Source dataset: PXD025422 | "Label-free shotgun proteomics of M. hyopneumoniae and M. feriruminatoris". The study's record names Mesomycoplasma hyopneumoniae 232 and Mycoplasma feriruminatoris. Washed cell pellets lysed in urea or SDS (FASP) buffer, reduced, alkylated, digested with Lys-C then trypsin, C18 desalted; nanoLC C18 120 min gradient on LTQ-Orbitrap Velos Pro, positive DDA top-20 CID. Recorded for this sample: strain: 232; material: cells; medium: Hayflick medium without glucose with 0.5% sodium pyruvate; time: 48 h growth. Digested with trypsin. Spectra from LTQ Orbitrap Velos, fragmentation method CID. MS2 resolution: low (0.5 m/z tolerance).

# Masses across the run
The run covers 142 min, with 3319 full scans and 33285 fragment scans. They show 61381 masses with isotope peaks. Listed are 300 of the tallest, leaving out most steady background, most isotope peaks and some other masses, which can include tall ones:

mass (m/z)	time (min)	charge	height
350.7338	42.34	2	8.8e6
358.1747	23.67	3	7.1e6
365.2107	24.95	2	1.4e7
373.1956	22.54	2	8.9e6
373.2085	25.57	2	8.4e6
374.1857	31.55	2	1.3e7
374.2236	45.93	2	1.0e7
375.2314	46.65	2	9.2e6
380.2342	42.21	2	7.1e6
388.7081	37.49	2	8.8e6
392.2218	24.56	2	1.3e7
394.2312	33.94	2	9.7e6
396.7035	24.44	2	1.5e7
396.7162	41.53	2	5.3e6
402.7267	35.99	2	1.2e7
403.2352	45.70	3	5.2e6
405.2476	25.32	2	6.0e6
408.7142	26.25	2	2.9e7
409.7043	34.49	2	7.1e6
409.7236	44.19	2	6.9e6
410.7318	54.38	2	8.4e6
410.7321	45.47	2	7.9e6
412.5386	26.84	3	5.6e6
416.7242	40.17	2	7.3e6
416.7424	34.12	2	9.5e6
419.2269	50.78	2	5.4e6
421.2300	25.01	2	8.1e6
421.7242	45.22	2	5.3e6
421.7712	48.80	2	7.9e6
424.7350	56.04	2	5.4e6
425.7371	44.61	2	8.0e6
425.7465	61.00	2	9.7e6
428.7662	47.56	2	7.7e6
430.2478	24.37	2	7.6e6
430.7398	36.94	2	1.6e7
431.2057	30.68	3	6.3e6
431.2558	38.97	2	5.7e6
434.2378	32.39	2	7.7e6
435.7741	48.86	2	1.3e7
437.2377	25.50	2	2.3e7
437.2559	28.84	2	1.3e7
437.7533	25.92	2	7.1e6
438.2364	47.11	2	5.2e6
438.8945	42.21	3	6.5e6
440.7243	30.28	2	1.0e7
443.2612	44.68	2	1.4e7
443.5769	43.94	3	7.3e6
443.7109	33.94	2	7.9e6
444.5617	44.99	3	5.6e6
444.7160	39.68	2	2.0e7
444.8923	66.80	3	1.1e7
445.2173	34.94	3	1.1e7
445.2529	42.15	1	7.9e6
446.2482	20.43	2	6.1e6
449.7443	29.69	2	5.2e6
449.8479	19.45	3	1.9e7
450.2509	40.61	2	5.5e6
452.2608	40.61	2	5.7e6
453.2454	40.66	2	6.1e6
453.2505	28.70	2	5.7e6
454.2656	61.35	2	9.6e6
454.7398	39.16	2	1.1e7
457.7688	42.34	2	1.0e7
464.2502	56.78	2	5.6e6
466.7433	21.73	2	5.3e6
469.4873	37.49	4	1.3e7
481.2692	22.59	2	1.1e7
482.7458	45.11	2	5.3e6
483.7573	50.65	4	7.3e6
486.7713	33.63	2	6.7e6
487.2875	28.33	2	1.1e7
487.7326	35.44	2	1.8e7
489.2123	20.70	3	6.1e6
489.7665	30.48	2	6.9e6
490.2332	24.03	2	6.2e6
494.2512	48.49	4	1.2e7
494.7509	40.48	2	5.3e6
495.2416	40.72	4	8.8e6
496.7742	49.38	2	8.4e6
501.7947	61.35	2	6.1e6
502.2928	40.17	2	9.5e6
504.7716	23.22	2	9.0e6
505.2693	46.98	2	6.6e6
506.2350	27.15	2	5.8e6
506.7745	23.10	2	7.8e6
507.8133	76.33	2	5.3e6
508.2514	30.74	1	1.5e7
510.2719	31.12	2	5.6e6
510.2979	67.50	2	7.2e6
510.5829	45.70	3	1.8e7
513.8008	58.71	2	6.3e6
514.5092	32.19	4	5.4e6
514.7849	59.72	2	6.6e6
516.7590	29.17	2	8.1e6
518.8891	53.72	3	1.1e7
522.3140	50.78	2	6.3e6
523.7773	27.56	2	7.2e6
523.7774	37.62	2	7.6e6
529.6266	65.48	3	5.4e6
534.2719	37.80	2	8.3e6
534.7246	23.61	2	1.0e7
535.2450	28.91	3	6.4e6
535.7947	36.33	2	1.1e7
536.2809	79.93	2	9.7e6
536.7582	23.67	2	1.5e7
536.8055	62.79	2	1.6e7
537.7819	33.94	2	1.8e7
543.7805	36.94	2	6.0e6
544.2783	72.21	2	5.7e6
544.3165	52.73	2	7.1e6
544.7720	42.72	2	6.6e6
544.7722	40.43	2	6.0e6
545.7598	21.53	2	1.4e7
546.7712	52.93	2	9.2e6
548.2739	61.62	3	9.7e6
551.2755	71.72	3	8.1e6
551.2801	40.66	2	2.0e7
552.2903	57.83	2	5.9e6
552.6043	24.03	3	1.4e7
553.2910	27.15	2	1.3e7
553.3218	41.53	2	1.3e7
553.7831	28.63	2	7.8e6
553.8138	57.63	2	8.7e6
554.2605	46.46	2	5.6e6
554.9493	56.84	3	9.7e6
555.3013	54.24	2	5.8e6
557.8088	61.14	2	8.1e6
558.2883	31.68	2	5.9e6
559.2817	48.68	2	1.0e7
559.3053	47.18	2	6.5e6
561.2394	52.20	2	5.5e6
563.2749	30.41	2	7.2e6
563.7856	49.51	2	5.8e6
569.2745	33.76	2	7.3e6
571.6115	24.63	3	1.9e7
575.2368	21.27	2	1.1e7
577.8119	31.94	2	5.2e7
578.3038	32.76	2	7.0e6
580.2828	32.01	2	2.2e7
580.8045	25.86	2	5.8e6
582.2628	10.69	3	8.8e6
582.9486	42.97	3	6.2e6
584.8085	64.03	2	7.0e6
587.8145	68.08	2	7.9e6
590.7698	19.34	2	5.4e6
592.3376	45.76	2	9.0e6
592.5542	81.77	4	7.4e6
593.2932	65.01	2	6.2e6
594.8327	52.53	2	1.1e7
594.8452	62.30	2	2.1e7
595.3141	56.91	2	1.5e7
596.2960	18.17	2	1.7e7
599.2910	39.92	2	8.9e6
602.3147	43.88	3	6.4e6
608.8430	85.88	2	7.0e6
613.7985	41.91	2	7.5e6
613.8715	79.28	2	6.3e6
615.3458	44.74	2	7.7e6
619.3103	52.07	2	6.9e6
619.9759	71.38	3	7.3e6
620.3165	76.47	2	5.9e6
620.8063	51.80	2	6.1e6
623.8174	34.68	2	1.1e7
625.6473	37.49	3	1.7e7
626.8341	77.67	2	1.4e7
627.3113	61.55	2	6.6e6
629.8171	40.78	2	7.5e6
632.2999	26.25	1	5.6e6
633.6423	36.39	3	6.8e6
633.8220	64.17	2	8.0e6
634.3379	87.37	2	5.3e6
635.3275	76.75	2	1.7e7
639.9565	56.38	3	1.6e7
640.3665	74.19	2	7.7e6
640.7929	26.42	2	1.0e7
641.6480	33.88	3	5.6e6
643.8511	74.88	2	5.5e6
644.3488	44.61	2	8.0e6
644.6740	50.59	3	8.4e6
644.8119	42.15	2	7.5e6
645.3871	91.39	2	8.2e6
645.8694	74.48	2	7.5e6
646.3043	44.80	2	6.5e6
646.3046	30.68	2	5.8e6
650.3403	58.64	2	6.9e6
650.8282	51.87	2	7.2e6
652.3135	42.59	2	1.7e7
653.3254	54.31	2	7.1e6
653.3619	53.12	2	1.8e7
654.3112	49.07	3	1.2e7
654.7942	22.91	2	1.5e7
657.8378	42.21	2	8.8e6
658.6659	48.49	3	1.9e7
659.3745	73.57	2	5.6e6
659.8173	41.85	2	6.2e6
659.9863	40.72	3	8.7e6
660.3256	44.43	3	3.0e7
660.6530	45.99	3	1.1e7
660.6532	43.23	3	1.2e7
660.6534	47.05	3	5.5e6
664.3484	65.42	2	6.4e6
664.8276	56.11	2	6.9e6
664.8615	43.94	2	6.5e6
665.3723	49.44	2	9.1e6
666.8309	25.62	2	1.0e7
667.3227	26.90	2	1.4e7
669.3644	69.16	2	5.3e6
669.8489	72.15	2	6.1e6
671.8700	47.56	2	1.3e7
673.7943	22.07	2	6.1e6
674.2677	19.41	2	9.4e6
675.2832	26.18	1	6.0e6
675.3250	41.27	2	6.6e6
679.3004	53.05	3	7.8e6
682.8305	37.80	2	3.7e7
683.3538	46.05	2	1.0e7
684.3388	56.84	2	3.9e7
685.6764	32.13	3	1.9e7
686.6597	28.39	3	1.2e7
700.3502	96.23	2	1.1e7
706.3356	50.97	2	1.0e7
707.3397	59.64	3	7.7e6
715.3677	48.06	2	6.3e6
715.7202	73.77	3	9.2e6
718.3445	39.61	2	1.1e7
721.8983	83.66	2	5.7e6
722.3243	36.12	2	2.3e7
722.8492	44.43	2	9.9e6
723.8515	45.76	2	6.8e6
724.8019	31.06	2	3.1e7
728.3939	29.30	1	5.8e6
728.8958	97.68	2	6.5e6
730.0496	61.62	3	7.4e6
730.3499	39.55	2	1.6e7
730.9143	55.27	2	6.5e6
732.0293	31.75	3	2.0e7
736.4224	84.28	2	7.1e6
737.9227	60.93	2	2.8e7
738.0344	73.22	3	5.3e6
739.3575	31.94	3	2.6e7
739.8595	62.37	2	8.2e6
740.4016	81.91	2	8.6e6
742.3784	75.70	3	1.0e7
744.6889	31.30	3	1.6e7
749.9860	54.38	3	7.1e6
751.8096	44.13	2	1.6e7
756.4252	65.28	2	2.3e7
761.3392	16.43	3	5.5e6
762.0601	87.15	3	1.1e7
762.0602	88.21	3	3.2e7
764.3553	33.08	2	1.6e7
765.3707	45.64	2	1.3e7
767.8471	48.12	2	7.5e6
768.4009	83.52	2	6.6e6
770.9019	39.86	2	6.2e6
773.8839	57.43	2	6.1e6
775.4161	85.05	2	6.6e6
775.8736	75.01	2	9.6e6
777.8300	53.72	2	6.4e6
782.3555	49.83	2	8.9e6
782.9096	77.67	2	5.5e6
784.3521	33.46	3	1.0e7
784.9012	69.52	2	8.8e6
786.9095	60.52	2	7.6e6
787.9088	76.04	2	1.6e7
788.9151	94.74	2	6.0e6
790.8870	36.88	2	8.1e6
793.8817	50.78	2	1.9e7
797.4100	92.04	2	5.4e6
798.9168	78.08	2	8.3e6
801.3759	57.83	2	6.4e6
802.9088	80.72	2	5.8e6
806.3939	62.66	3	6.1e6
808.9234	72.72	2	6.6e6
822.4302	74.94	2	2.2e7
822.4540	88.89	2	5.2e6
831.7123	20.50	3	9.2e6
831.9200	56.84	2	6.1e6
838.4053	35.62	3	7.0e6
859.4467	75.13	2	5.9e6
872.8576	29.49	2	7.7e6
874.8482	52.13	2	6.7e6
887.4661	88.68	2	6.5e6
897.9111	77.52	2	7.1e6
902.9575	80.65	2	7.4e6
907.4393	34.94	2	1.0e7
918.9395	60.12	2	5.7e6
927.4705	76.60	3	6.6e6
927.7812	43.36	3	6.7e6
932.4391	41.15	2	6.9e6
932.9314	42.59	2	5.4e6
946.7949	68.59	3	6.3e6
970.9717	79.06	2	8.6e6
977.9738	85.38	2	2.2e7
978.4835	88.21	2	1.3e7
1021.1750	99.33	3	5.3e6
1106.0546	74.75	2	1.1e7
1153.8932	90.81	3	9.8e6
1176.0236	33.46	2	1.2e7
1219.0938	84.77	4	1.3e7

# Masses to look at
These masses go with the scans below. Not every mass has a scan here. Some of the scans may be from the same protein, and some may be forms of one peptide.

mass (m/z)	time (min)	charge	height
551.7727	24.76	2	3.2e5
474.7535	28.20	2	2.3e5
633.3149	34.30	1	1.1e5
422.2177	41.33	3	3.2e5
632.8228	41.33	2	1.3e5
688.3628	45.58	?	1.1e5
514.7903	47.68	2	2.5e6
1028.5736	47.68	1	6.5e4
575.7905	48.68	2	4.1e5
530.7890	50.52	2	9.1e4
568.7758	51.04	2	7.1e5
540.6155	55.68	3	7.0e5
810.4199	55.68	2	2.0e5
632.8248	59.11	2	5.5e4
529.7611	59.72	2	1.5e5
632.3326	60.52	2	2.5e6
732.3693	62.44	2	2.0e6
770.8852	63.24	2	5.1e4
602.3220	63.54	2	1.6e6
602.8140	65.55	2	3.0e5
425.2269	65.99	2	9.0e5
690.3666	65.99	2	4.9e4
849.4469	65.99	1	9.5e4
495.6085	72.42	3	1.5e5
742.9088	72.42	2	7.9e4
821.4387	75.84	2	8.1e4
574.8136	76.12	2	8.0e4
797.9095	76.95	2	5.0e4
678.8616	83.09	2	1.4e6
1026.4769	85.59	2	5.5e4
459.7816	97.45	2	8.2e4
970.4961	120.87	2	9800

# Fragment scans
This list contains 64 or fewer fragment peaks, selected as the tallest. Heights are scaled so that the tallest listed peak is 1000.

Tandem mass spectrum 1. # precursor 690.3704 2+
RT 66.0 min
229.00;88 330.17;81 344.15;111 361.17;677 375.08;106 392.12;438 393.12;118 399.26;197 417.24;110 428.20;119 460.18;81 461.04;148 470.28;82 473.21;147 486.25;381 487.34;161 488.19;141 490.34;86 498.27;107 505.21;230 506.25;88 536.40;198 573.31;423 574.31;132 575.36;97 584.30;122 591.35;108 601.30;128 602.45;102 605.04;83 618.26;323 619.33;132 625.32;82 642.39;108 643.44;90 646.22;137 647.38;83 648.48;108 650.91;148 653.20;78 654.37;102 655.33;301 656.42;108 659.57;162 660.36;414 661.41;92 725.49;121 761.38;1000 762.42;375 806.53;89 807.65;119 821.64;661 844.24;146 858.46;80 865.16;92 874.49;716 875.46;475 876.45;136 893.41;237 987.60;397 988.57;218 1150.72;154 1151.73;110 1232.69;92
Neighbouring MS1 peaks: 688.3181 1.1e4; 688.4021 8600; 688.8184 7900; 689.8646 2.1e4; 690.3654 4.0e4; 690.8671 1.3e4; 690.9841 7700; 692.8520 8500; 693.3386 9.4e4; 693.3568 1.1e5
What each peak is:
486.25  y(4)
573.31  y(5)
761.38  y(7)
874.49  y(8)
987.60  y(9)
1150.72  y(10)
229.00  b(2)
392.12  b(3)
505.21  b(4)
618.26  b(5)
806.53  b(7)
893.41  b(8)
1232.69  b(11)
375.08  b(3)-NH3
601.30  b(5)-NH3
393.12  b(3) iso1
487.34  y(4) iso1
506.25  b(4) iso1
574.31  y(5) iso1
619.33  b(5) iso1
762.42  y(7) iso1
875.46  y(8) iso1
988.57  y(9) iso1
1151.73  y(10) iso1
Best match: NNYLLSTSPELK via the M+1 peak, probability 98%
Protein: Uncharacterized protein (mhp468, Q600I7, Mesomycoplasma hyopneumoniae)

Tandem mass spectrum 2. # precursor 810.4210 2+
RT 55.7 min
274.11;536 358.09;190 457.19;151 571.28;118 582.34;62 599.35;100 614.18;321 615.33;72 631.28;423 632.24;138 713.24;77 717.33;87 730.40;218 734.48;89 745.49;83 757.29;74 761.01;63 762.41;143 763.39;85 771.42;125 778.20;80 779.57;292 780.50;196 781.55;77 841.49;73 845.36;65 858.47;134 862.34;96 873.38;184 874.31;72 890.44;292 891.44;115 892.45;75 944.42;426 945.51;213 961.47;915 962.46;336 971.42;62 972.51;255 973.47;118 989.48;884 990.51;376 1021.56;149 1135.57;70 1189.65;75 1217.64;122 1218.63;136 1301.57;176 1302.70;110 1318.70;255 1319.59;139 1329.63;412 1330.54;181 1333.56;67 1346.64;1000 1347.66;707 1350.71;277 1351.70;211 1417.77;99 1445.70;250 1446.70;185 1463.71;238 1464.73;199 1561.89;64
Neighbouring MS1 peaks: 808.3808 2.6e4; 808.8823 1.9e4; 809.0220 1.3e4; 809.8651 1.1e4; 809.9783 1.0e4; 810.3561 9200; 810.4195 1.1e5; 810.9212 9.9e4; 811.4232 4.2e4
What each peak is:
274.11  y(2)
631.28  y(5)
730.40  y(6)
858.47  y(7)
1021.56  y(8)
1135.57  y(9)
1350.71  y(12)
1463.71  y(13)
599.35  b(6)
762.41  b(7)
890.44  b(8)
989.48  b(9)
1217.64  b(11)
1346.64  b(12)
1445.70  b(13)
713.24  y(6)-NH3
841.49  y(7)-NH3
1218.63  y(10)-H2O
1333.56  y(12)-NH3
582.34  b(6)-NH3
873.38  b(8)-NH3
971.42  b(9)-H2O
972.51  b(9)-NH3
1329.63  b(12)-NH3
457.19  a(5)
571.28  a(6)
961.47  a(9)
1189.65  a(11)
632.24  y(5) iso1
763.39  b(7) iso1
874.31  b(8)-NH3 iso1
891.44  b(8) iso1
973.47  b(9)-NH3 iso1
990.51  b(9) iso1
1330.54  b(12)-NH3 iso1
1347.66  b(12) iso1
1351.70  y(12) iso1
1464.73  y(13) iso1
Best match: RIGGTNYQVPMEVR, probability 99%
Protein: Small ribosomal subunit protein uS7 (rpsG, Q601W7, Mesomycoplasma hyopneumoniae)

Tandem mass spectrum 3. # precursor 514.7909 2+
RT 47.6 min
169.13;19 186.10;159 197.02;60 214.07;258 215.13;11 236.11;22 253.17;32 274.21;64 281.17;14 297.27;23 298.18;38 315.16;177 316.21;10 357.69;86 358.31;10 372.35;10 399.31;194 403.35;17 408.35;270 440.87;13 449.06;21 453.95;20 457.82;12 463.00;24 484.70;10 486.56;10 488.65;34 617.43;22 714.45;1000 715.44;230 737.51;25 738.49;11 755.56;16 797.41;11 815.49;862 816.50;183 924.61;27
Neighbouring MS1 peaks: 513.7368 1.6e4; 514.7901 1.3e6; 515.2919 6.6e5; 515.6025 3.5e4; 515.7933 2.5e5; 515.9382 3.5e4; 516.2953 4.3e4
What each peak is:
274.21  y(2)
617.43  y(5)
714.45  y(6)
357.69  y(6)^2
815.49  y(7)
408.35  y(7)^2
214.07  b(2)
315.16  b(3)
399.31  y(7)-H2O^2
197.02  b(2)-NH3
297.27  b(3)-H2O
298.18  b(3)-NH3
737.51  b(7)-H2O
186.10  a(2)
715.44  y(6) iso1
816.50  y(7) iso1
Best match: NVTPLTEVR, probability 99%
Protein: Small ribosomal subunit protein uS7 (rpsG, Q601W7, Mesomycoplasma hyopneumoniae)

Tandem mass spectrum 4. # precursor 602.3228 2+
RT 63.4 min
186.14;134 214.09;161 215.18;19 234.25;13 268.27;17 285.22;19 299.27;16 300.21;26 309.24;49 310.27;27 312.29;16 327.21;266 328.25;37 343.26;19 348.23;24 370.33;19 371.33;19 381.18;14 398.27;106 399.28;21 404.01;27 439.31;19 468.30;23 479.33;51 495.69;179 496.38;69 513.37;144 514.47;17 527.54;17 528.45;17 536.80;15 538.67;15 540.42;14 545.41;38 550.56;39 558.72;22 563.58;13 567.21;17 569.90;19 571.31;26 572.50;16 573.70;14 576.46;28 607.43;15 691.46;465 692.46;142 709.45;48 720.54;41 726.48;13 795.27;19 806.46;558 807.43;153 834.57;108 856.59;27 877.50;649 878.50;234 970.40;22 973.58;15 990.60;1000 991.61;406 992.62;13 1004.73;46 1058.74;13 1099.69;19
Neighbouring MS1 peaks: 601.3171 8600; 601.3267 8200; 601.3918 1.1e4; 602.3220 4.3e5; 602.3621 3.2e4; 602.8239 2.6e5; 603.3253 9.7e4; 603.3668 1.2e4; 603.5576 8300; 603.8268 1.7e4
What each peak is:
234.25  y(2)
348.23  y(3)
691.46  y(6)
806.46  y(7)
404.01  y(7)^2
877.50  y(8)
990.60  y(9)
495.69  y(9)^2
545.41  y(10)^2
214.09  b(2)
327.21  b(3)
398.27  b(4)
513.37  b(5)
709.45  b(7)
856.59  b(8)
576.46  y(5)-H2O
309.24  b(3)-H2O
496.38  b(5)-NH3
186.14  a(2)
399.28  b(4) iso1
514.47  b(5) iso1
807.43  y(7) iso1
878.50  y(8) iso1
991.61  y(9) iso1
Best match: NVLADPVFNSK, probability 99%
Protein: Small ribosomal subunit protein uS7 (rpsG, Q601W7, Mesomycoplasma hyopneumoniae)

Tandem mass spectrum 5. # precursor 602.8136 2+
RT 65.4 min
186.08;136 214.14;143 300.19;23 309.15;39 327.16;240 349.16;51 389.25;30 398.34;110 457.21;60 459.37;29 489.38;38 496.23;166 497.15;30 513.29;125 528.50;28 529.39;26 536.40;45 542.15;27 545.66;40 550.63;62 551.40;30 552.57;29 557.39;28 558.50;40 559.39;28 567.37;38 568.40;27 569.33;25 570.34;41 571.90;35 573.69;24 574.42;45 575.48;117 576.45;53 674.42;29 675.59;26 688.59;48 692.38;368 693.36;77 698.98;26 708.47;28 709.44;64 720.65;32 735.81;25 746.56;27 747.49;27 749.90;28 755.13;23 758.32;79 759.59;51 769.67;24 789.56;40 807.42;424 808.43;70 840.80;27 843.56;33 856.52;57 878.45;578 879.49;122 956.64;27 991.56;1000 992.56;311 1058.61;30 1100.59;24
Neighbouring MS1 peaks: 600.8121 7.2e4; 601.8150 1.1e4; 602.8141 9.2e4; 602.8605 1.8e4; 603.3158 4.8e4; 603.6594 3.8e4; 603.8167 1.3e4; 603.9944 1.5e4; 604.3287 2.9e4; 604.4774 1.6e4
Relative to scan 4, this peptide measures about 0.98 Da heavier. The peaks in common include scan 4's b(2), b(3), b(4), b(5), b(7) and b(8).
What each peak is:
349.16  y(3)
496.23  y(4)
692.38  y(6)
807.42  y(7)
878.45  y(8)
991.56  y(9)
214.14  b(2)
327.16  b(3)
398.34  b(4)
513.29  b(5)
709.44  b(7)
856.52  b(8)
1058.61  b(10)
674.42  y(6)-H2O
309.15  b(3)-H2O
186.08  a(2)
497.15  y(4) iso1
693.36  y(6) iso1
808.43  y(7) iso1
879.49  y(8) iso1
992.56  y(9) iso1
Best match: NVLADPVFN[Deamidated]SK, probability 95%
Protein: Small ribosomal subunit protein uS7 (rpsG, Q601W7, Mesomycoplasma hyopneumoniae)

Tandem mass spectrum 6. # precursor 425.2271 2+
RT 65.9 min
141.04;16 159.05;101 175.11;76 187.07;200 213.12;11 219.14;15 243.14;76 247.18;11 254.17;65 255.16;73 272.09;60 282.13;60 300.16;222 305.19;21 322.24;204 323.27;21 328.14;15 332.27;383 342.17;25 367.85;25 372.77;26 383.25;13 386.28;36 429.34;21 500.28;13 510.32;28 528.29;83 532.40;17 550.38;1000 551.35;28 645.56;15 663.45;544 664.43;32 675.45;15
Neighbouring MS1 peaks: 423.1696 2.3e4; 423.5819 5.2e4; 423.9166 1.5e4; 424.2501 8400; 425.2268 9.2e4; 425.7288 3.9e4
What each peak is:
175.11  y(1)
322.24  y(2)
550.38  y(4)
663.45  y(5)
332.27  y(5)^2
367.85  y(6)^2
187.07  b(2)
300.16  b(3)
429.34  b(4)
528.29  b(5)
305.19  y(2)-NH3
282.13  b(3)-H2O
510.32  b(5)-H2O
159.05  a(2)
272.09  a(3)
551.35  y(4) iso1
664.43  y(5) iso1
Best match: DALEVFR, probability 99%
Protein: Small ribosomal subunit protein uS7 (rpsG, Q601W7, Mesomycoplasma hyopneumoniae)

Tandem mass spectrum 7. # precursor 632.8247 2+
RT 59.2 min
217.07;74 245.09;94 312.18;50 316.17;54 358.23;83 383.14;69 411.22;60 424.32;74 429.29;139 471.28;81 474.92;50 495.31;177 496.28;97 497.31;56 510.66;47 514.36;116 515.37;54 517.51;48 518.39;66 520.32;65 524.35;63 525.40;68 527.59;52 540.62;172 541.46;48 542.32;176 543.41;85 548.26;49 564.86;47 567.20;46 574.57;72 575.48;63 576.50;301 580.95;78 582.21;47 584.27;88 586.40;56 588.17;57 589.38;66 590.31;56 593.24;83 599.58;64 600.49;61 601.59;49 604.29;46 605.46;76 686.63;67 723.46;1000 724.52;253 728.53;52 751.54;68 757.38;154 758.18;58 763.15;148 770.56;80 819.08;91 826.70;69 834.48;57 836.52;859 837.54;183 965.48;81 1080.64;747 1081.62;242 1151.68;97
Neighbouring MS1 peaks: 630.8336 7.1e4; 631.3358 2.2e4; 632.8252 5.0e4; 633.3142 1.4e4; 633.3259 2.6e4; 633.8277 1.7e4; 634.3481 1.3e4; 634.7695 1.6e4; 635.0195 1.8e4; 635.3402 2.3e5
What each peak is:
424.32  y(3)
495.31  y(4)
723.46  y(6)
836.52  y(7)
965.48  y(8)
1080.64  y(9)
1151.68  y(10)
576.50  y(10)^2
429.29  b(4)
542.32  b(5)
770.56  b(7)
593.24  y(5)-NH3
411.22  b(4)-H2O
524.35  b(5)-H2O
525.40  b(5)-NH3
514.36  a(5)
543.41  b(5) iso1
724.52  y(6) iso1
837.54  y(7) iso1
1081.62  y(9) iso1
Best match: LAN[Deamidated]EIIDAYNK, probability 98%
Protein: Small ribosomal subunit protein uS7 (rpsG, Q601W7, Mesomycoplasma hyopneumoniae)

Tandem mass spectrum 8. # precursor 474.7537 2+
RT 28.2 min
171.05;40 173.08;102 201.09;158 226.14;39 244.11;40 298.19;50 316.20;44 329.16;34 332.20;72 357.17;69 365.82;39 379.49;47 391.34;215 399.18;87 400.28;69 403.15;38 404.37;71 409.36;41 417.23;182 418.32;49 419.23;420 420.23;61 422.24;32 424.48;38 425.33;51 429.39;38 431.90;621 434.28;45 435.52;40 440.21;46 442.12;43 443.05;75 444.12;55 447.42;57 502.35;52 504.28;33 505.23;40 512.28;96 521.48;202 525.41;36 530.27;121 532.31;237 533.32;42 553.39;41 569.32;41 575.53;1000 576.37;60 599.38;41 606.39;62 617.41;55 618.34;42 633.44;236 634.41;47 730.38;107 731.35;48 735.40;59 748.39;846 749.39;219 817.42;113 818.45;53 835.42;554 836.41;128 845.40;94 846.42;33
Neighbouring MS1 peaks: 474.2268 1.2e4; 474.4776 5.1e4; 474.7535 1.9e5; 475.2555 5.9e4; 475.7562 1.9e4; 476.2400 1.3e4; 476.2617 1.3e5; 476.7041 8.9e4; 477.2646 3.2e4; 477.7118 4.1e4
What each peak is:
332.20  y(3)
419.23  y(4)
532.31  y(5)
633.44  y(6)
748.39  y(7)
835.42  y(8)
201.09  b(2)
316.20  b(3)
417.23  b(4)
530.27  b(5)
617.41  b(6)
244.11  y(2)-NH3
730.38  y(7)-H2O
817.42  y(8)-H2O
298.19  b(3)-H2O
399.18  b(4)-H2O
512.28  b(5)-H2O
599.38  b(6)-H2O
173.08  a(2)
420.23  y(4) iso1
533.32  y(5) iso1
634.41  y(6) iso1
749.39  y(7) iso1
836.41  y(8) iso1
Best match: ISDTISANK, probability 99%
Protein: Uncharacterized protein (mhp468, Q600I7, Mesomycoplasma hyopneumoniae)

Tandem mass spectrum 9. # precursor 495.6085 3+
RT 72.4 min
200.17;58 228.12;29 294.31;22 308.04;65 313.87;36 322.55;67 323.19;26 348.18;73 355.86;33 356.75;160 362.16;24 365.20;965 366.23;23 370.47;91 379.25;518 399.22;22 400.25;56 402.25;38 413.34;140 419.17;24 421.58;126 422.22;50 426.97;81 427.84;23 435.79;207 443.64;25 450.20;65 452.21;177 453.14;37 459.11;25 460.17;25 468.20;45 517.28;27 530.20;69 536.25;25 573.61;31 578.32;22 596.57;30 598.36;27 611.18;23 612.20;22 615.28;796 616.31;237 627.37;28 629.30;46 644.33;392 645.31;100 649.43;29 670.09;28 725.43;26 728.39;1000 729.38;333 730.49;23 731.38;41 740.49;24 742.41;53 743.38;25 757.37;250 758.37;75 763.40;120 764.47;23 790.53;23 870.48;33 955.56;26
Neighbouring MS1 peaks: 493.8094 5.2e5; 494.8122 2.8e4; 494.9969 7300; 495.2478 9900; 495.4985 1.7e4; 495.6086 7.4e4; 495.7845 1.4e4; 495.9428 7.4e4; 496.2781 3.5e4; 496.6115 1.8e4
What each peak is:
365.20  y(3)
452.21  y(4)
615.28  y(5)
728.39  y(6)
421.58  y(7)^2
955.56  y(8)
402.25  b(4)
530.20  b(5)
644.33  b(6)
757.37  b(7)
379.25  b(7)^2
870.48  b(8)
435.79  b(8)^2
517.28  b(9)^2
348.18  y(3)-NH3
370.47  b(7)-H2O^2
426.97  b(8)-H2O^2
366.23  y(3) iso1
453.14  y(4) iso1
616.31  y(5) iso1
645.31  b(6) iso1
729.38  y(6) iso1
758.37  b(7) iso1
Best match: KTTAQNILYSAFK, probability 99%
Protein: Small ribosomal subunit protein uS7 (rpsG, Q601W7, Mesomycoplasma hyopneumoniae)

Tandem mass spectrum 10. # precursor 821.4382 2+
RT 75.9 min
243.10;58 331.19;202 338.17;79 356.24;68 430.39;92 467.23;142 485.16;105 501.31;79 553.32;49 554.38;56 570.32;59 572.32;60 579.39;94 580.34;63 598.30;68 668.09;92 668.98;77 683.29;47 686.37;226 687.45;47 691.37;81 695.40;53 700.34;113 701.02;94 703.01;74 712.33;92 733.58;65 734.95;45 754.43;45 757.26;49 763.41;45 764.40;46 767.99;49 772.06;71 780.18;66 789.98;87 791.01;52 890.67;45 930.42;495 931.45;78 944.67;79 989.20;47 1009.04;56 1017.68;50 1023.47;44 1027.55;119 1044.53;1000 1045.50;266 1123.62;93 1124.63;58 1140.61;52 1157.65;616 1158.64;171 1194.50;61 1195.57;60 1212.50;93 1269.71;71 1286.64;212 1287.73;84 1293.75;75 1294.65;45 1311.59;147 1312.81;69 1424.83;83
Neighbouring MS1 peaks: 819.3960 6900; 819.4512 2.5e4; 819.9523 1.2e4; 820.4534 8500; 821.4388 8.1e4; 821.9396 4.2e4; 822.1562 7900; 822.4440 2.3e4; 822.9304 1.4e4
What each peak is:
331.19  y(3)
430.39  y(4)
501.31  y(5)
572.32  y(6)
686.37  y(7)
930.42  y(9)
1044.53  y(10)
1157.65  y(11)
579.39  y(11)^2
1286.64  y(12)
700.34  y(13)^2
243.10  b(2)
356.24  b(3)
485.16  b(4)
598.30  b(5)
712.33  b(6)
1212.50  b(11)
1311.59  b(12)
1424.83  b(13)
554.38  y(6)-H2O
1027.55  y(10)-NH3
1140.61  y(11)-NH3
691.37  y(13)-H2O^2
338.17  b(3)-H2O
467.23  b(4)-H2O
695.40  b(6)-NH3
1123.62  b(10)-H2O
1194.50  b(11)-H2O
570.32  a(5)
687.45  y(7) iso1
931.45  y(9) iso1
1045.50  y(10) iso1
1124.63  b(10)-H2O iso1
1158.64  y(11) iso1
1287.73  y(12) iso1
Best match: ELLELNDENAAVLAK, probability 99%
Protein: Uncharacterized protein (mhp468, Q600I7, Mesomycoplasma hyopneumoniae)

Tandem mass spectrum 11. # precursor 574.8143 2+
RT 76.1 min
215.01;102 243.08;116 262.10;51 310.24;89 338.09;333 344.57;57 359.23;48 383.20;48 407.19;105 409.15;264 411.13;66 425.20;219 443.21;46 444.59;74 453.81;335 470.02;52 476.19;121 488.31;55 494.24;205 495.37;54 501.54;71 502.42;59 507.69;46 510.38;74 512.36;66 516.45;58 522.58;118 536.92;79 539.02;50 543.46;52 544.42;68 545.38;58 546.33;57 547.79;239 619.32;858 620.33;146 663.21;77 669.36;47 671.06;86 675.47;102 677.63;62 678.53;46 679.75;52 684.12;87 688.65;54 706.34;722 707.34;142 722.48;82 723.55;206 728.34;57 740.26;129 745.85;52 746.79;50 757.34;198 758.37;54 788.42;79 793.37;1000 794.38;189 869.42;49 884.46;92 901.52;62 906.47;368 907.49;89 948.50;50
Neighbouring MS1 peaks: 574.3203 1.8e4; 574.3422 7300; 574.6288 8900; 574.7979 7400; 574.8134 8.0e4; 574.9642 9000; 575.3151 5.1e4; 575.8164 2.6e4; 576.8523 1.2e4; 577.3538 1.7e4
What each peak is:
262.10  y(2)
409.15  y(3)
619.32  y(5)
310.24  y(5)^2
706.34  y(6)
793.37  y(7)
906.47  y(8)
453.81  y(8)^2
510.38  y(9)^2
243.08  b(2)
443.21  b(4)
740.26  b(7)
338.09  b(3)-H2O
425.20  b(4)-H2O
869.42  b(8)-H2O
215.01  a(2)
620.33  y(5) iso1
707.34  y(6) iso1
794.38  y(7) iso1
907.49  y(8) iso1
Best match: ELLSSPIFDK, probability 99%
Protein: Uncharacterized protein (mhp468, Q600I7, Mesomycoplasma hyopneumoniae)

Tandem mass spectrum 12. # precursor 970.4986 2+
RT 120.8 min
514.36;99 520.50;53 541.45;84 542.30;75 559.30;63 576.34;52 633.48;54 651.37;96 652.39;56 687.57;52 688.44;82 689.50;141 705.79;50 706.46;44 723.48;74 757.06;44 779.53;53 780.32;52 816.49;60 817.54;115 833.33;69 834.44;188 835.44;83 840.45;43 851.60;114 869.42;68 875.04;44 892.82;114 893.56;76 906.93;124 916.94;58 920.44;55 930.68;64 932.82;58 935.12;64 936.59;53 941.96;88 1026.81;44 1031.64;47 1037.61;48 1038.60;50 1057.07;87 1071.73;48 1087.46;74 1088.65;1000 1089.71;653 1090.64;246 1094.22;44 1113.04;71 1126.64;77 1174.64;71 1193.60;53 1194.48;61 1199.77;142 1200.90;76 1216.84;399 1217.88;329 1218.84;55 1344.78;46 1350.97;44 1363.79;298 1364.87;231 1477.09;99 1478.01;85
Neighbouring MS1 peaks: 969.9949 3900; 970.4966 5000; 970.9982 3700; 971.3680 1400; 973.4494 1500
What each peak is:
520.50  y(4)
651.37  y(5)
779.53  y(6)
892.82  y(7)
1088.65  y(9)
1216.84  y(10)
1363.79  y(11)
1477.09  y(12)
576.34  b(5)
723.48  b(6)
851.60  b(7)
633.48  y(5)-H2O
1071.73  y(9)-NH3
1199.77  y(10)-NH3
559.30  b(5)-NH3
706.46  b(6)-NH3
834.44  b(7)-NH3
930.68  b(8)-H2O
835.44  b(7)-NH3 iso1
1089.71  y(9) iso1
1200.90  y(10)-NH3 iso1
1217.88  y(10) iso1
1364.87  y(11) iso1
1478.01  y(12) iso1
Best match: SNNFLFQPVLQMMEIK via the M+1 peak, probability 99%
Protein: Uncharacterized protein (mhp468, Q600I7, Mesomycoplasma hyopneumoniae)

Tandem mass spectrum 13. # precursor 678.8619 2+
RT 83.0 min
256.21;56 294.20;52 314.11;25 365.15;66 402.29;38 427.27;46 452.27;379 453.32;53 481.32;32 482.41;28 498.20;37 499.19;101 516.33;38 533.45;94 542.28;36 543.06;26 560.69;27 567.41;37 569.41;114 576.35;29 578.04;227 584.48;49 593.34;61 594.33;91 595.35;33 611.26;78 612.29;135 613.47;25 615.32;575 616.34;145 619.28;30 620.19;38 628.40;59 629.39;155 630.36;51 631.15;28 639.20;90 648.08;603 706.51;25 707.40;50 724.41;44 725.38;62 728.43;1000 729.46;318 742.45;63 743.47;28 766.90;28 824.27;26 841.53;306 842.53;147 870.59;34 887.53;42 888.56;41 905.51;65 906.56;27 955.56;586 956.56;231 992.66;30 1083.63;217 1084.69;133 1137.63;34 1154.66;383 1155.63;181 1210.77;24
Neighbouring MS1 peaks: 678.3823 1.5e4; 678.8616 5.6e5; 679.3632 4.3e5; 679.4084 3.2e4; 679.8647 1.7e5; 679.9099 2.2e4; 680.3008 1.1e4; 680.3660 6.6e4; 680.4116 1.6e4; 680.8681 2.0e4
Against scan 9, the neutral mass is about 128.09 Da lighter. Recurring here: scan 9's y(4), y(5), y(6) and y(8). Moved by the same mass: that scan's b(5) to 402.29 (b(4) here), b(6) to 516.33 (b(5) here), b(7) to 629.39 (b(6) here), b(8) to 742.45 (b(7) here).
What each peak is:
294.20  y(2)
452.27  y(4)
615.32  y(5)
728.43  y(6)
841.53  y(7)
955.56  y(8)
1083.63  y(9)
1154.66  y(10)
578.04  y(10)^2
628.40  y(11)^2
402.29  b(4)
516.33  b(5)
629.39  b(6)
742.45  b(7)
905.51  b(8)
992.66  b(9)
1210.77  b(11)
533.45  y(9)-H2O^2
1137.63  y(10)-NH3
256.21  b(3)-H2O
498.20  b(5)-H2O
499.19  b(5)-NH3
611.26  b(6)-H2O
612.29  b(6)-NH3
724.41  b(7)-H2O
725.38  b(7)-NH3
887.53  b(8)-H2O
453.32  y(4) iso1
613.47  b(6)-NH3 iso1
616.34  y(5) iso1
630.36  b(6) iso1
729.46  y(6) iso1
743.47  b(7) iso1
842.53  y(7) iso1
906.56  b(8) iso1
956.56  y(8) iso1
1084.69  y(9) iso1
1155.63  y(10) iso1
Best match: TTAQNILYSAFK, probability 99%
Protein: Small ribosomal subunit protein uS7 (rpsG, Q601W7, Mesomycoplasma hyopneumoniae)

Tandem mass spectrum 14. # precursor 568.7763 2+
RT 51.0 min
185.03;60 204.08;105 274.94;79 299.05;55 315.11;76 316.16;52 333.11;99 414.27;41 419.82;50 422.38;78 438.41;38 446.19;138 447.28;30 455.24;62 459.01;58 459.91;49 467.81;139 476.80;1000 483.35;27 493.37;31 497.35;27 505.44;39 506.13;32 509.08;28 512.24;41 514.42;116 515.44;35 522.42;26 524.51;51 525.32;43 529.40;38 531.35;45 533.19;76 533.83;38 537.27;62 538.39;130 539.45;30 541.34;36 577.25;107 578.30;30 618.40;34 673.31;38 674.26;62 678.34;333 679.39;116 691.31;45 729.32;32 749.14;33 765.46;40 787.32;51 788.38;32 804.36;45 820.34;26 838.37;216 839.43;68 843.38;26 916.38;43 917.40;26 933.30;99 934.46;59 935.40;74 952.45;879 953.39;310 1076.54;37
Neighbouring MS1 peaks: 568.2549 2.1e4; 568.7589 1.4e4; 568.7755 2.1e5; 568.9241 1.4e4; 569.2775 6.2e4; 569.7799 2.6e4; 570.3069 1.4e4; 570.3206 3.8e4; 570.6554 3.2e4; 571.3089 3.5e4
What each peak is:
204.08  y(2)
333.11  y(3)
446.19  y(4)
577.25  y(5)
678.34  y(6)
838.37  y(7)
952.45  y(8)
476.80  y(8)^2
533.19  y(9)^2
185.03  b(2)
299.05  b(3)
691.31  b(6)
804.36  b(7)
933.30  b(8)
315.11  y(3)-H2O
820.34  y(7)-H2O
935.40  y(8)-NH3
467.81  y(8)-H2O^2
673.31  b(6)-H2O
674.26  b(6)-NH3
787.32  b(7)-NH3
916.38  b(8)-NH3
447.28  y(4) iso1
578.30  y(5) iso1
679.39  y(6) iso1
788.38  b(7)-NH3 iso1
839.43  y(7) iso1
917.40  b(8)-NH3 iso1
953.39  y(8) iso1
Best match: AINC[Carbamidomethyl]TMLEGK, probability 99%
Protein: Small ribosomal subunit protein uS7 (rpsG, Q601W7, Mesomycoplasma hyopneumoniae)

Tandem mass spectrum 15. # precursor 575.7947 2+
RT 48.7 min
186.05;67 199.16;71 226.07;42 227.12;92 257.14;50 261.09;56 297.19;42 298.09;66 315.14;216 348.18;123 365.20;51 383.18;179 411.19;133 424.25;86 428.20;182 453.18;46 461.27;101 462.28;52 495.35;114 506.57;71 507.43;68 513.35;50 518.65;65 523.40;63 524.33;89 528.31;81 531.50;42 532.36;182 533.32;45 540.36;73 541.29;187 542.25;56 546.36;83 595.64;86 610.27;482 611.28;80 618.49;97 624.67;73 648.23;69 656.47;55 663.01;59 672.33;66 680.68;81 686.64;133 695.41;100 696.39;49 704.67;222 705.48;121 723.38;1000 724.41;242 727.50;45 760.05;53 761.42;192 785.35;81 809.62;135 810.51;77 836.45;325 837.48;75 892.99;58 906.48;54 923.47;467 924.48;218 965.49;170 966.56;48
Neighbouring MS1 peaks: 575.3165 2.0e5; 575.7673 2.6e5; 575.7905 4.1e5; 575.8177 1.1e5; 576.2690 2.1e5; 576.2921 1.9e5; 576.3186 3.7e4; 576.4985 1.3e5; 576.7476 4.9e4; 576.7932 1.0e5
Compared with scan 7, the neutral mass is about 114.06 Da lighter. Recurring here: that scan's y(3), y(4), y(6), y(7) and y(8). Shifted by that mass: scan 7's b(4) to 315.14 (b(3) here), b(5) to 428.20 (b(4) here), b(7) to 656.47 (b(6) here).
What each peak is:
261.09  y(2)
424.25  y(3)
495.35  y(4)
610.27  y(5)
723.38  y(6)
836.45  y(7)
965.49  y(8)
540.36  y(9)^2
186.05  b(2)
315.14  b(3)
428.20  b(4)
541.29  b(5)
656.47  b(6)
727.50  b(7)
297.19  b(3)-H2O
298.09  b(3)-NH3
411.19  b(4)-NH3
523.40  b(5)-H2O
524.33  b(5)-NH3
513.35  a(5)
542.25  b(5) iso1
611.28  y(5) iso1
724.41  y(6) iso1
837.48  y(7) iso1
966.56  y(8) iso1
Best match: ANEIIDAYNK, probability 99%
Protein: Small ribosomal subunit protein uS7 (rpsG, Q601W7, Mesomycoplasma hyopneumoniae)

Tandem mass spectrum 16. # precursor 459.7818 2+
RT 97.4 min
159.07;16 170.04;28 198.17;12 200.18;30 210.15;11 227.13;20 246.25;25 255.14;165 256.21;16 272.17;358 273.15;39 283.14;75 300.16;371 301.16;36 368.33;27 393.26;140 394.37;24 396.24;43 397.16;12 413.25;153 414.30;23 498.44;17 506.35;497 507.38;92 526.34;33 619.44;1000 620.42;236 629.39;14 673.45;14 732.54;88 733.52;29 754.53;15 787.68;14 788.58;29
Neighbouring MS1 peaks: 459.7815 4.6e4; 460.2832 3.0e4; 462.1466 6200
What each peak is:
246.25  y(2)
393.26  y(3)
506.35  y(4)
619.44  y(5)
732.54  y(6)
300.16  b(2)
413.25  b(3)
526.34  b(4)
673.45  b(5)
283.14  b(2)-NH3
396.24  b(3)-NH3
272.17  a(2)
394.37  y(3) iso1
397.16  b(3)-NH3 iso1
414.30  b(3) iso1
507.38  y(4) iso1
620.42  y(5) iso1
733.52  y(6) iso1
Best match: WLILFAR, probability 99%
Protein: Small ribosomal subunit protein uS7 (rpsG, Q601W7, Mesomycoplasma hyopneumoniae)

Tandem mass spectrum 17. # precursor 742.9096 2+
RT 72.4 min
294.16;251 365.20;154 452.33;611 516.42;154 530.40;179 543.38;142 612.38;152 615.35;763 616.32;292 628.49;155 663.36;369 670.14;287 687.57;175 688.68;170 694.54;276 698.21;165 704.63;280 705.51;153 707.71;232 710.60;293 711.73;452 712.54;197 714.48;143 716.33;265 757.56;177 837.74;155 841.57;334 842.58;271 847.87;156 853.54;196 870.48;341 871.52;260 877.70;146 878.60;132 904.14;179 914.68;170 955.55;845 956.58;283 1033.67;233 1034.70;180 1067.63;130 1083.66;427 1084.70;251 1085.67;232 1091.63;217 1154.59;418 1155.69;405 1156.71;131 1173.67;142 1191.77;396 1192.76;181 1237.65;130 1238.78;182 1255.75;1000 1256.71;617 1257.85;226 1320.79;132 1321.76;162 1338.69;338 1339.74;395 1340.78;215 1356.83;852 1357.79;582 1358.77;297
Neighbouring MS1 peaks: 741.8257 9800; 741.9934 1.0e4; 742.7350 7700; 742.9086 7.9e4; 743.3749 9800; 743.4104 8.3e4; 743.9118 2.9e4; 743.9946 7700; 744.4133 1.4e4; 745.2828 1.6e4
The same neutral mass as scan 9, in a different charge state and at about the same time. The peaks in common include that scan's b(5), b(7), b(8), y(3), y(4), y(5) and y(8).
What each peak is:
294.16  y(2)
365.20  y(3)
452.33  y(4)
615.35  y(5)
841.57  y(7)
955.55  y(8)
1083.66  y(9)
1154.59  y(10)
1255.75  y(11)
628.49  y(11)^2
1356.83  y(12)
530.40  b(5)
757.56  b(7)
870.48  b(8)
1033.67  b(9)
1191.77  b(11)
1338.69  b(12)
1339.74  y(12)-NH3
853.54  b(8)-NH3
1173.67  b(11)-H2O
1320.79  b(12)-H2O
1321.76  b(12)-NH3
670.14  b(12)^2 or y(12)-H2O^2
616.32  y(5) iso1
956.58  y(8) iso1
1034.70  b(9) iso1
1084.70  y(9) iso1
1192.76  b(11) iso1
1256.71  y(11) iso1
1340.78  y(12)-NH3 iso1
1357.79  y(12) iso1
Best match: KTTAQNILYSAFK, probability 99%
Protein: Small ribosomal subunit protein uS7 (rpsG, Q601W7, Mesomycoplasma hyopneumoniae)

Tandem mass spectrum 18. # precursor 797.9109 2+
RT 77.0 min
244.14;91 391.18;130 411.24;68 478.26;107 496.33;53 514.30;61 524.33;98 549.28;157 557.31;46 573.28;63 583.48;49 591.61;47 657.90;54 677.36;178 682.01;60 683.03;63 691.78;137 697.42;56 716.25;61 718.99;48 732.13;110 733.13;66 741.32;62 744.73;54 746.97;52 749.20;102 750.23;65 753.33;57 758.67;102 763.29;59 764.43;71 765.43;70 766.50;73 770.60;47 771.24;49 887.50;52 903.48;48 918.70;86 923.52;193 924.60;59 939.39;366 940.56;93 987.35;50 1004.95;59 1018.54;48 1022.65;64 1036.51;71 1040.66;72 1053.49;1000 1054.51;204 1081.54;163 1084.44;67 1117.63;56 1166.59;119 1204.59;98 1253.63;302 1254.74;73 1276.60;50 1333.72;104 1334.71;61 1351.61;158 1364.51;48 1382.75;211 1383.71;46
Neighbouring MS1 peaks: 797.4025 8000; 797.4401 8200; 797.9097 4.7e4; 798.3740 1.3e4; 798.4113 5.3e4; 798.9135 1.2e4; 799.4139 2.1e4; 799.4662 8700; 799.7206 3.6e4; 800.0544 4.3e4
What each peak is:
244.14  y(2)
391.18  y(3)
478.26  y(4)
549.28  y(5)
677.36  y(6)
939.39  y(8)
1053.49  y(9)
1166.59  y(10)
1253.63  y(11)
1382.75  y(12)
691.78  y(12)^2
741.32  y(13)^2
1117.63  b(10)
1204.59  b(11)
1351.61  b(12)
1036.51  y(9)-NH3
411.24  b(4)-H2O
524.33  b(5)-H2O
1333.72  b(12)-H2O
514.30  a(5)
1018.54  a(9)
940.56  y(8) iso1
1054.51  y(9) iso1
1254.74  y(11) iso1
1383.71  y(12) iso1
Best match: IVESINFDQASFPK, probability 99%
Protein: Cell division protein (ftsZ, Q600P8, Mesomycoplasma hyopneumoniae)

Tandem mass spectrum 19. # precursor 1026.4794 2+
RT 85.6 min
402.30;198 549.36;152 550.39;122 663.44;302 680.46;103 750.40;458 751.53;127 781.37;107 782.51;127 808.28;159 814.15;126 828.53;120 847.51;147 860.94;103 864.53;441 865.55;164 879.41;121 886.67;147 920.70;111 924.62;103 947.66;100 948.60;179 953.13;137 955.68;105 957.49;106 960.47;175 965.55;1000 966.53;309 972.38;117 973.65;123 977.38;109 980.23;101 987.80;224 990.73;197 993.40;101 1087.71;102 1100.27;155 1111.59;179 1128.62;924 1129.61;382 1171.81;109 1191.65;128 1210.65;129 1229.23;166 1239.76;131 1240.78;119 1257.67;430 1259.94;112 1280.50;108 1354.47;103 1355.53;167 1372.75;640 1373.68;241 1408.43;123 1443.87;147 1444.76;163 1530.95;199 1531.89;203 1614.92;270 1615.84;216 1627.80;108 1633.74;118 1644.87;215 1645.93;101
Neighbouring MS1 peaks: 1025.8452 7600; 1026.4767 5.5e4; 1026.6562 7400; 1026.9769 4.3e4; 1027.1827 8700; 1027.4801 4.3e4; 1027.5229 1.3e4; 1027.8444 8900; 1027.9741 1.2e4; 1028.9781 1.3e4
What each peak is:
402.30  y(3)
549.36  y(4)
663.44  y(5)
750.40  y(6)
864.53  y(7)
965.55  y(8)
1128.62  y(9)
1257.67  y(10)
1372.75  y(11)
1443.87  y(12)
1644.87  y(14)
879.41  y(15)^2
953.13  y(16)^2
680.46  b(6)
924.62  b(8)
847.51  y(7)-NH3
1111.59  y(9)-NH3
1627.80  y(14)-NH3
1633.74  b(14)-NH3
751.53  y(6) iso1
865.55  y(7) iso1
966.53  y(8) iso1
1129.61  y(9) iso1
1373.68  y(11) iso1
1444.76  y(12) iso1
1645.93  y(14) iso1
Best match: FFINSADEYTNSNFLNR, probability 99%
Protein: Cell division protein (ftsZ, Q600P8, Mesomycoplasma hyopneumoniae)

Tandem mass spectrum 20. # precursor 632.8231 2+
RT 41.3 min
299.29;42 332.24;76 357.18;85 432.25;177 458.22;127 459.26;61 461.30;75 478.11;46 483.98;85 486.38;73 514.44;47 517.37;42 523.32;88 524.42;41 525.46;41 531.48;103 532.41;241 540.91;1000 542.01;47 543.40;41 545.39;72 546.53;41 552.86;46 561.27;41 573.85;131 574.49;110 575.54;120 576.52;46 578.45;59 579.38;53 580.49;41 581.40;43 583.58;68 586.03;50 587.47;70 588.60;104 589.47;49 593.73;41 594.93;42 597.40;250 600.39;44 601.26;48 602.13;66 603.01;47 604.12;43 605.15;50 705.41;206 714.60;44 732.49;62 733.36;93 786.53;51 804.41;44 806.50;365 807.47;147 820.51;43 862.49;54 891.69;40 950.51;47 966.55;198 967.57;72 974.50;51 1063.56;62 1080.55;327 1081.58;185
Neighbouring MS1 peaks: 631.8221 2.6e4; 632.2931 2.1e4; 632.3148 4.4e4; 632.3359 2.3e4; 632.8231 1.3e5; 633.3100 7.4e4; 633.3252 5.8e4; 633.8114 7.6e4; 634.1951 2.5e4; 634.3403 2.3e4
Against scan 14, the neutral mass is about 128.09 Da heavier. The peaks in common include that scan's b(3) and b(7). Moved by the same mass: that scan's y(2) to 332.24 (y(3) here), y(3) to 461.30 (y(4) here), y(4) to 574.49 (y(5) here), y(5) to 705.41 (y(6) here), y(6) to 806.50 (y(7) here).
What each peak is:
332.24  y(3)
461.30  y(4)
574.49  y(5)
705.41  y(6)
806.50  y(7)
966.55  y(8)
483.98  y(8)^2
1080.55  y(9)
540.91  y(9)^2
597.40  y(10)^2
299.29  b(3)
459.26  b(4)
804.41  b(7)
1063.56  y(9)-NH3
807.47  y(7) iso1
967.57  y(8) iso1
1081.58  y(9) iso1
Best match: AINC[Carbamidomethyl]TMLEGKK, probability 99%
Protein: Small ribosomal subunit protein uS7 (rpsG, Q601W7, Mesomycoplasma hyopneumoniae)

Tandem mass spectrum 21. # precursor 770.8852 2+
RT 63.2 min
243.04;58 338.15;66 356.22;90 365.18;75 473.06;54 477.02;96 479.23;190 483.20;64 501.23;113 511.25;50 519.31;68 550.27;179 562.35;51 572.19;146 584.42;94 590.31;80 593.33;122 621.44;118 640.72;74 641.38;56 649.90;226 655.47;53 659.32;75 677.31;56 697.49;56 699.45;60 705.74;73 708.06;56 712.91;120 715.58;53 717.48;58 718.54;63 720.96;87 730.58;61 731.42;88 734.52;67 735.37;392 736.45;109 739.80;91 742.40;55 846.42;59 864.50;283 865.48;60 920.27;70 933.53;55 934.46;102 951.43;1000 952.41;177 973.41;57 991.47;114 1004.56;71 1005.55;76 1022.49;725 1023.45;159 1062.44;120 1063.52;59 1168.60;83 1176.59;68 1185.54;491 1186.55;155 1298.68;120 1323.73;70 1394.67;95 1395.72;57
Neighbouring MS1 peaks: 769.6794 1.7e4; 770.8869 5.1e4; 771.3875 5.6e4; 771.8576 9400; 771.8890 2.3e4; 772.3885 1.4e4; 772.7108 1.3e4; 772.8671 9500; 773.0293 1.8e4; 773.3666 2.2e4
What each peak is:
365.18  y(3)
479.23  y(4)
550.27  y(5)
621.44  y(6)
735.37  y(7)
864.50  y(8)
951.43  y(9)
1022.49  y(10)
1185.54  y(11)
593.33  y(11)^2
1298.68  y(12)
649.90  y(12)^2
243.04  b(2)
356.22  b(3)
519.31  b(4)
590.31  b(5)
677.31  b(6)
991.47  b(9)
1062.44  b(10)
1176.59  b(11)
1323.73  b(12)
1394.67  b(13)
846.42  y(8)-H2O
933.53  y(9)-H2O
934.46  y(9)-NH3
1004.56  y(10)-H2O
1005.55  y(10)-NH3
1168.60  y(11)-NH3
584.42  y(11)-H2O^2
338.15  b(3)-H2O
501.23  b(4)-H2O
572.19  b(5)-H2O
659.32  b(6)-H2O
973.41  b(9)-H2O
562.35  a(5)
736.45  y(7) iso1
865.48  y(8) iso1
952.41  y(9) iso1
1023.45  y(10) iso1
1063.52  b(10) iso1
1186.55  y(11) iso1
1395.72  b(13) iso1
Best match: EIIYASENAANFAK, probability 99%
Protein: Uncharacterized protein (mhp468, Q600I7, Mesomycoplasma hyopneumoniae)

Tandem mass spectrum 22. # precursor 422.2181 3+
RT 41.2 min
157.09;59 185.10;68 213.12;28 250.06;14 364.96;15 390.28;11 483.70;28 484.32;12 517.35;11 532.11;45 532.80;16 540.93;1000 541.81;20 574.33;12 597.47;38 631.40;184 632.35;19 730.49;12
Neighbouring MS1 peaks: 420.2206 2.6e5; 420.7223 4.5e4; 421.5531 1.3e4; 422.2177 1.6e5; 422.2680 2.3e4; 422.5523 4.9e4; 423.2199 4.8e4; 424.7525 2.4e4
The same neutral mass as scan 20, in a different charge state and at about the same time. Shared peaks include that scan's y(5), y(8)^2, y(9)^2 and y(10)^2.
What each peak is:
574.33  y(5)
483.70  y(8)^2
540.93  y(9)^2
597.47  y(10)^2
185.10  b(2)
157.09  a(2)
Best match: AINC[Carbamidomethyl]TMLEGKK, probability 90%
Protein: Small ribosomal subunit protein uS7 (rpsG, Q601W7, Mesomycoplasma hyopneumoniae)

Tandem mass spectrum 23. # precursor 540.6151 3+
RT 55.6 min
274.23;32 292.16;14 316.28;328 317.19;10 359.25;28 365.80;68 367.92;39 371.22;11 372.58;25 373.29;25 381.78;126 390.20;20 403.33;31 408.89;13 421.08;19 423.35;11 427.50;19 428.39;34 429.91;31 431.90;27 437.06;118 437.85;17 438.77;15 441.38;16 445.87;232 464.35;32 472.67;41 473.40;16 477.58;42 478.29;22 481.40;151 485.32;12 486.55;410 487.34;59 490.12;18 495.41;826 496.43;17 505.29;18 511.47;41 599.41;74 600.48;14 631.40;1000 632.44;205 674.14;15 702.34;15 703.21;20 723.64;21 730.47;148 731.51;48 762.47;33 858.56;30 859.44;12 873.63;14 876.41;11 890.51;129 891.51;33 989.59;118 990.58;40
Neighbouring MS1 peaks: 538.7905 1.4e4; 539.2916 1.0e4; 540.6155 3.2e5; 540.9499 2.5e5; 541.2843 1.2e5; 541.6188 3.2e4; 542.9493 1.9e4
Same neutral mass as scan 2, at another charge and at about the same time. Recurring here: scan 2's b(6), b(7), b(8), b(9), y(2), y(5), y(6) and y(7).
What each peak is:
274.23  y(2)
403.33  y(3)
631.40  y(5)
316.28  y(5)^2
730.47  y(6)
365.80  y(6)^2
858.56  y(7)
429.91  y(7)^2
511.47  y(8)^2
599.41  b(6)
762.47  b(7)
381.78  b(7)^2
890.51  b(8)
445.87  b(8)^2
989.59  b(9)
495.41  b(9)^2
437.06  b(8)-H2O^2
486.55  b(9)-H2O^2
600.48  b(6) iso1
632.44  y(5) iso1
731.51  y(6) iso1
859.44  y(7) iso1
891.51  b(8) iso1
990.58  b(9) iso1
Best match: RIGGTNYQVPMEVR, probability 99%
Protein: Small ribosomal subunit protein uS7 (rpsG, Q601W7, Mesomycoplasma hyopneumoniae)

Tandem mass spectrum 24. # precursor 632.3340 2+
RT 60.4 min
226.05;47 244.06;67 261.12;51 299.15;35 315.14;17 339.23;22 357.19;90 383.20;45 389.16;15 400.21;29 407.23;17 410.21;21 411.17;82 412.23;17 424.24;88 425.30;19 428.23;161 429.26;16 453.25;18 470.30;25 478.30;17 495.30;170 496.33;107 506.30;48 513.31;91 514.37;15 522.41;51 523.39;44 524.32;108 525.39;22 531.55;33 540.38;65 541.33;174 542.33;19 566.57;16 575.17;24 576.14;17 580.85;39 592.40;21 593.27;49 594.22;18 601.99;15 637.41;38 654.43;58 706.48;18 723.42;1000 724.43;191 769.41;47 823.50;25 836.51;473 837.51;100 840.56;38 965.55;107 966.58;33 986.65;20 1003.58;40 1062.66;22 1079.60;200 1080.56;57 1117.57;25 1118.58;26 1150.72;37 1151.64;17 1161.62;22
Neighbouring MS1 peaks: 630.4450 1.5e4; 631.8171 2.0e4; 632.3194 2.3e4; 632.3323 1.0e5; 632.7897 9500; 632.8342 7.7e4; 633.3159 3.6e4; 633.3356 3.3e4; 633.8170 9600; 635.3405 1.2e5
Compared with scan 7, this peptide measures about 0.98 Da lighter. Shared peaks include that scan's y(3), y(4), y(6), y(7) and y(8).
What each peak is:
261.12  y(2)
424.24  y(3)
495.30  y(4)
723.42  y(6)
836.51  y(7)
965.55  y(8)
1079.60  y(9)
540.38  y(9)^2
1150.72  y(10)
299.15  b(3)
428.23  b(4)
541.33  b(5)
654.43  b(6)
769.41  b(7)
840.56  b(8)
1003.58  b(9)
1117.57  b(10)
592.40  y(5)-H2O
593.27  y(5)-NH3
410.21  b(4)-H2O
411.17  b(4)-NH3
524.32  b(5)-NH3
637.41  b(6)-NH3
823.50  b(8)-NH3
400.21  a(4)
513.31  a(5)
412.23  b(4)-NH3 iso1
425.30  y(3) iso1
429.26  b(4) iso1
525.39  b(5)-NH3 iso1
542.33  b(5) iso1
594.22  y(5)-NH3 iso1
724.43  y(6) iso1
837.51  y(7) iso1
966.58  y(8) iso1
1080.56  y(9) iso1
1151.64  y(10) iso1
Best match: LANEIIDAYNK, probability 99%
Protein: Small ribosomal subunit protein uS7 (rpsG, Q601W7, Mesomycoplasma hyopneumoniae)

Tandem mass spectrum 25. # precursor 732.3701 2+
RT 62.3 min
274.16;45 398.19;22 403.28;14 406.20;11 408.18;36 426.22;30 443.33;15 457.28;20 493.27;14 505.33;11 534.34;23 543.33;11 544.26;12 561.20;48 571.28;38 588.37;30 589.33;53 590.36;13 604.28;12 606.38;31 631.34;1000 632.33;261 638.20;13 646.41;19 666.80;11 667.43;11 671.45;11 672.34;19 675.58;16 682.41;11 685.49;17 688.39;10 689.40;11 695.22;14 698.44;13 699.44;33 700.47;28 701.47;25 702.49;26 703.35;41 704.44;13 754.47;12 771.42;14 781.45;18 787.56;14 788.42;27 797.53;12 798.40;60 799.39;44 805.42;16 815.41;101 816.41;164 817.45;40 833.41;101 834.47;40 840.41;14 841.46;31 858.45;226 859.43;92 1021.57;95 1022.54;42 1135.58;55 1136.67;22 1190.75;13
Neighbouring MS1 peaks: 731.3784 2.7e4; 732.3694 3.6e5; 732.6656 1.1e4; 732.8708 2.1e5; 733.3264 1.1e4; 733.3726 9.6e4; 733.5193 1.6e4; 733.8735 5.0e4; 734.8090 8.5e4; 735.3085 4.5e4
Against scan 23, this peptide measures about 156.10 Da lighter. Recurring here: that scan's y(2), y(5) and y(7). Shifted by that mass: scan 23's b(7) to 606.38 (b(6) here), b(9) to 833.41 (b(8) here).
What each peak is:
274.16  y(2)
534.34  y(4)
631.34  y(5)
858.45  y(7)
1021.57  y(8)
1135.58  y(9)
606.38  b(6)
833.41  b(8)
841.46  y(7)-NH3
426.22  b(5)-NH3
588.37  b(6)-H2O
589.33  b(6)-NH3
815.41  b(8)-H2O
816.41  b(8)-NH3
590.36  b(6)-NH3 iso1
632.33  y(5) iso1
817.45  b(8)-NH3 iso1
834.47  b(8) iso1
859.43  y(7) iso1
1022.54  y(8) iso1
1136.67  y(9) iso1
Best match: IGGTNYQVPMEVR, probability 99%
Protein: Small ribosomal subunit protein uS7 (rpsG, Q601W7, Mesomycoplasma hyopneumoniae)

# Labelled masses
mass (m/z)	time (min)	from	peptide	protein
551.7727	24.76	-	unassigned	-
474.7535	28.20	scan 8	ISDTISANK	mhp468
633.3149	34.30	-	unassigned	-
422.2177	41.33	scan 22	AINC[Carbamidomethyl]TMLEGKK	rpsG
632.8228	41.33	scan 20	AINC[Carbamidomethyl]TMLEGKK	rpsG
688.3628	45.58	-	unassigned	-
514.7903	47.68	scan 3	NVTPLTEVR	rpsG
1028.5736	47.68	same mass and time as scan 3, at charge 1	NVTPLTEVR	rpsG
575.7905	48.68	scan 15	ANEIIDAYNK	rpsG
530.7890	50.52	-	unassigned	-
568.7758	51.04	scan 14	AINC[Carbamidomethyl]TMLEGK	rpsG
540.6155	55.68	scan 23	RIGGTNYQVPMEVR	rpsG
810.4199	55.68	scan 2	RIGGTNYQVPMEVR	rpsG
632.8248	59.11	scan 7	LAN[Deamidated]EIIDAYNK	rpsG
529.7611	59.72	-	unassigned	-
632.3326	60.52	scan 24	LANEIIDAYNK	rpsG
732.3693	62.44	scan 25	IGGTNYQVPMEVR	rpsG
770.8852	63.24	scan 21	EIIYASENAANFAK	mhp468
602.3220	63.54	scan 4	NVLADPVFNSK	rpsG
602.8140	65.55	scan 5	NVLADPVFN[Deamidated]SK	rpsG
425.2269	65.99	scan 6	DALEVFR	rpsG
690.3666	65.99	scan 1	NNYLLSTSPELK via the M+1 peak	mhp468
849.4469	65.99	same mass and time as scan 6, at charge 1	DALEVFR	rpsG
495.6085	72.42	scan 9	KTTAQNILYSAFK	rpsG
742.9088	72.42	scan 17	KTTAQNILYSAFK	rpsG
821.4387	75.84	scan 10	ELLELNDENAAVLAK	mhp468
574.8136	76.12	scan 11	ELLSSPIFDK	mhp468
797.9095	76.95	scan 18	IVESINFDQASFPK	ftsZ
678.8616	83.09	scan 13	TTAQNILYSAFK	rpsG
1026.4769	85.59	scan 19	FFINSADEYTNSNFLNR	ftsZ
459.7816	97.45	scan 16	WLILFAR	rpsG
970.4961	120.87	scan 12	SNNFLFQPVLQMMEIK via the M+1 peak	mhp468

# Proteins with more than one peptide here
- Scans 1, 8, 10, 11, 12 and 21: 6 peptides of Uncharacterized protein (mhp468, Q600I7, Mesomycoplasma hyopneumoniae). These scans cover residues 320-331, 361-374, 400-409, 431-454 and 542-557 of its 593 residues.
- Scans 2, 3, 4, 5, 6, 7, 9, 13, 14, 15, 16, 17, 20, 22, 23, 24 and 25: 12 peptides of Small ribosomal subunit protein uS7 (rpsG, Q601W7, Mesomycoplasma hyopneumoniae). These scans cover residues 11-21, 26-48, 57-63, 68-76, 79-92, 103-109 and 120-130 of its 156 residues.
- Scans 18 and 19: 2 peptides of Cell division protein (ftsZ, Q600P8, Mesomycoplasma hyopneumoniae). These scans cover residues 19-49 of its 327 residues.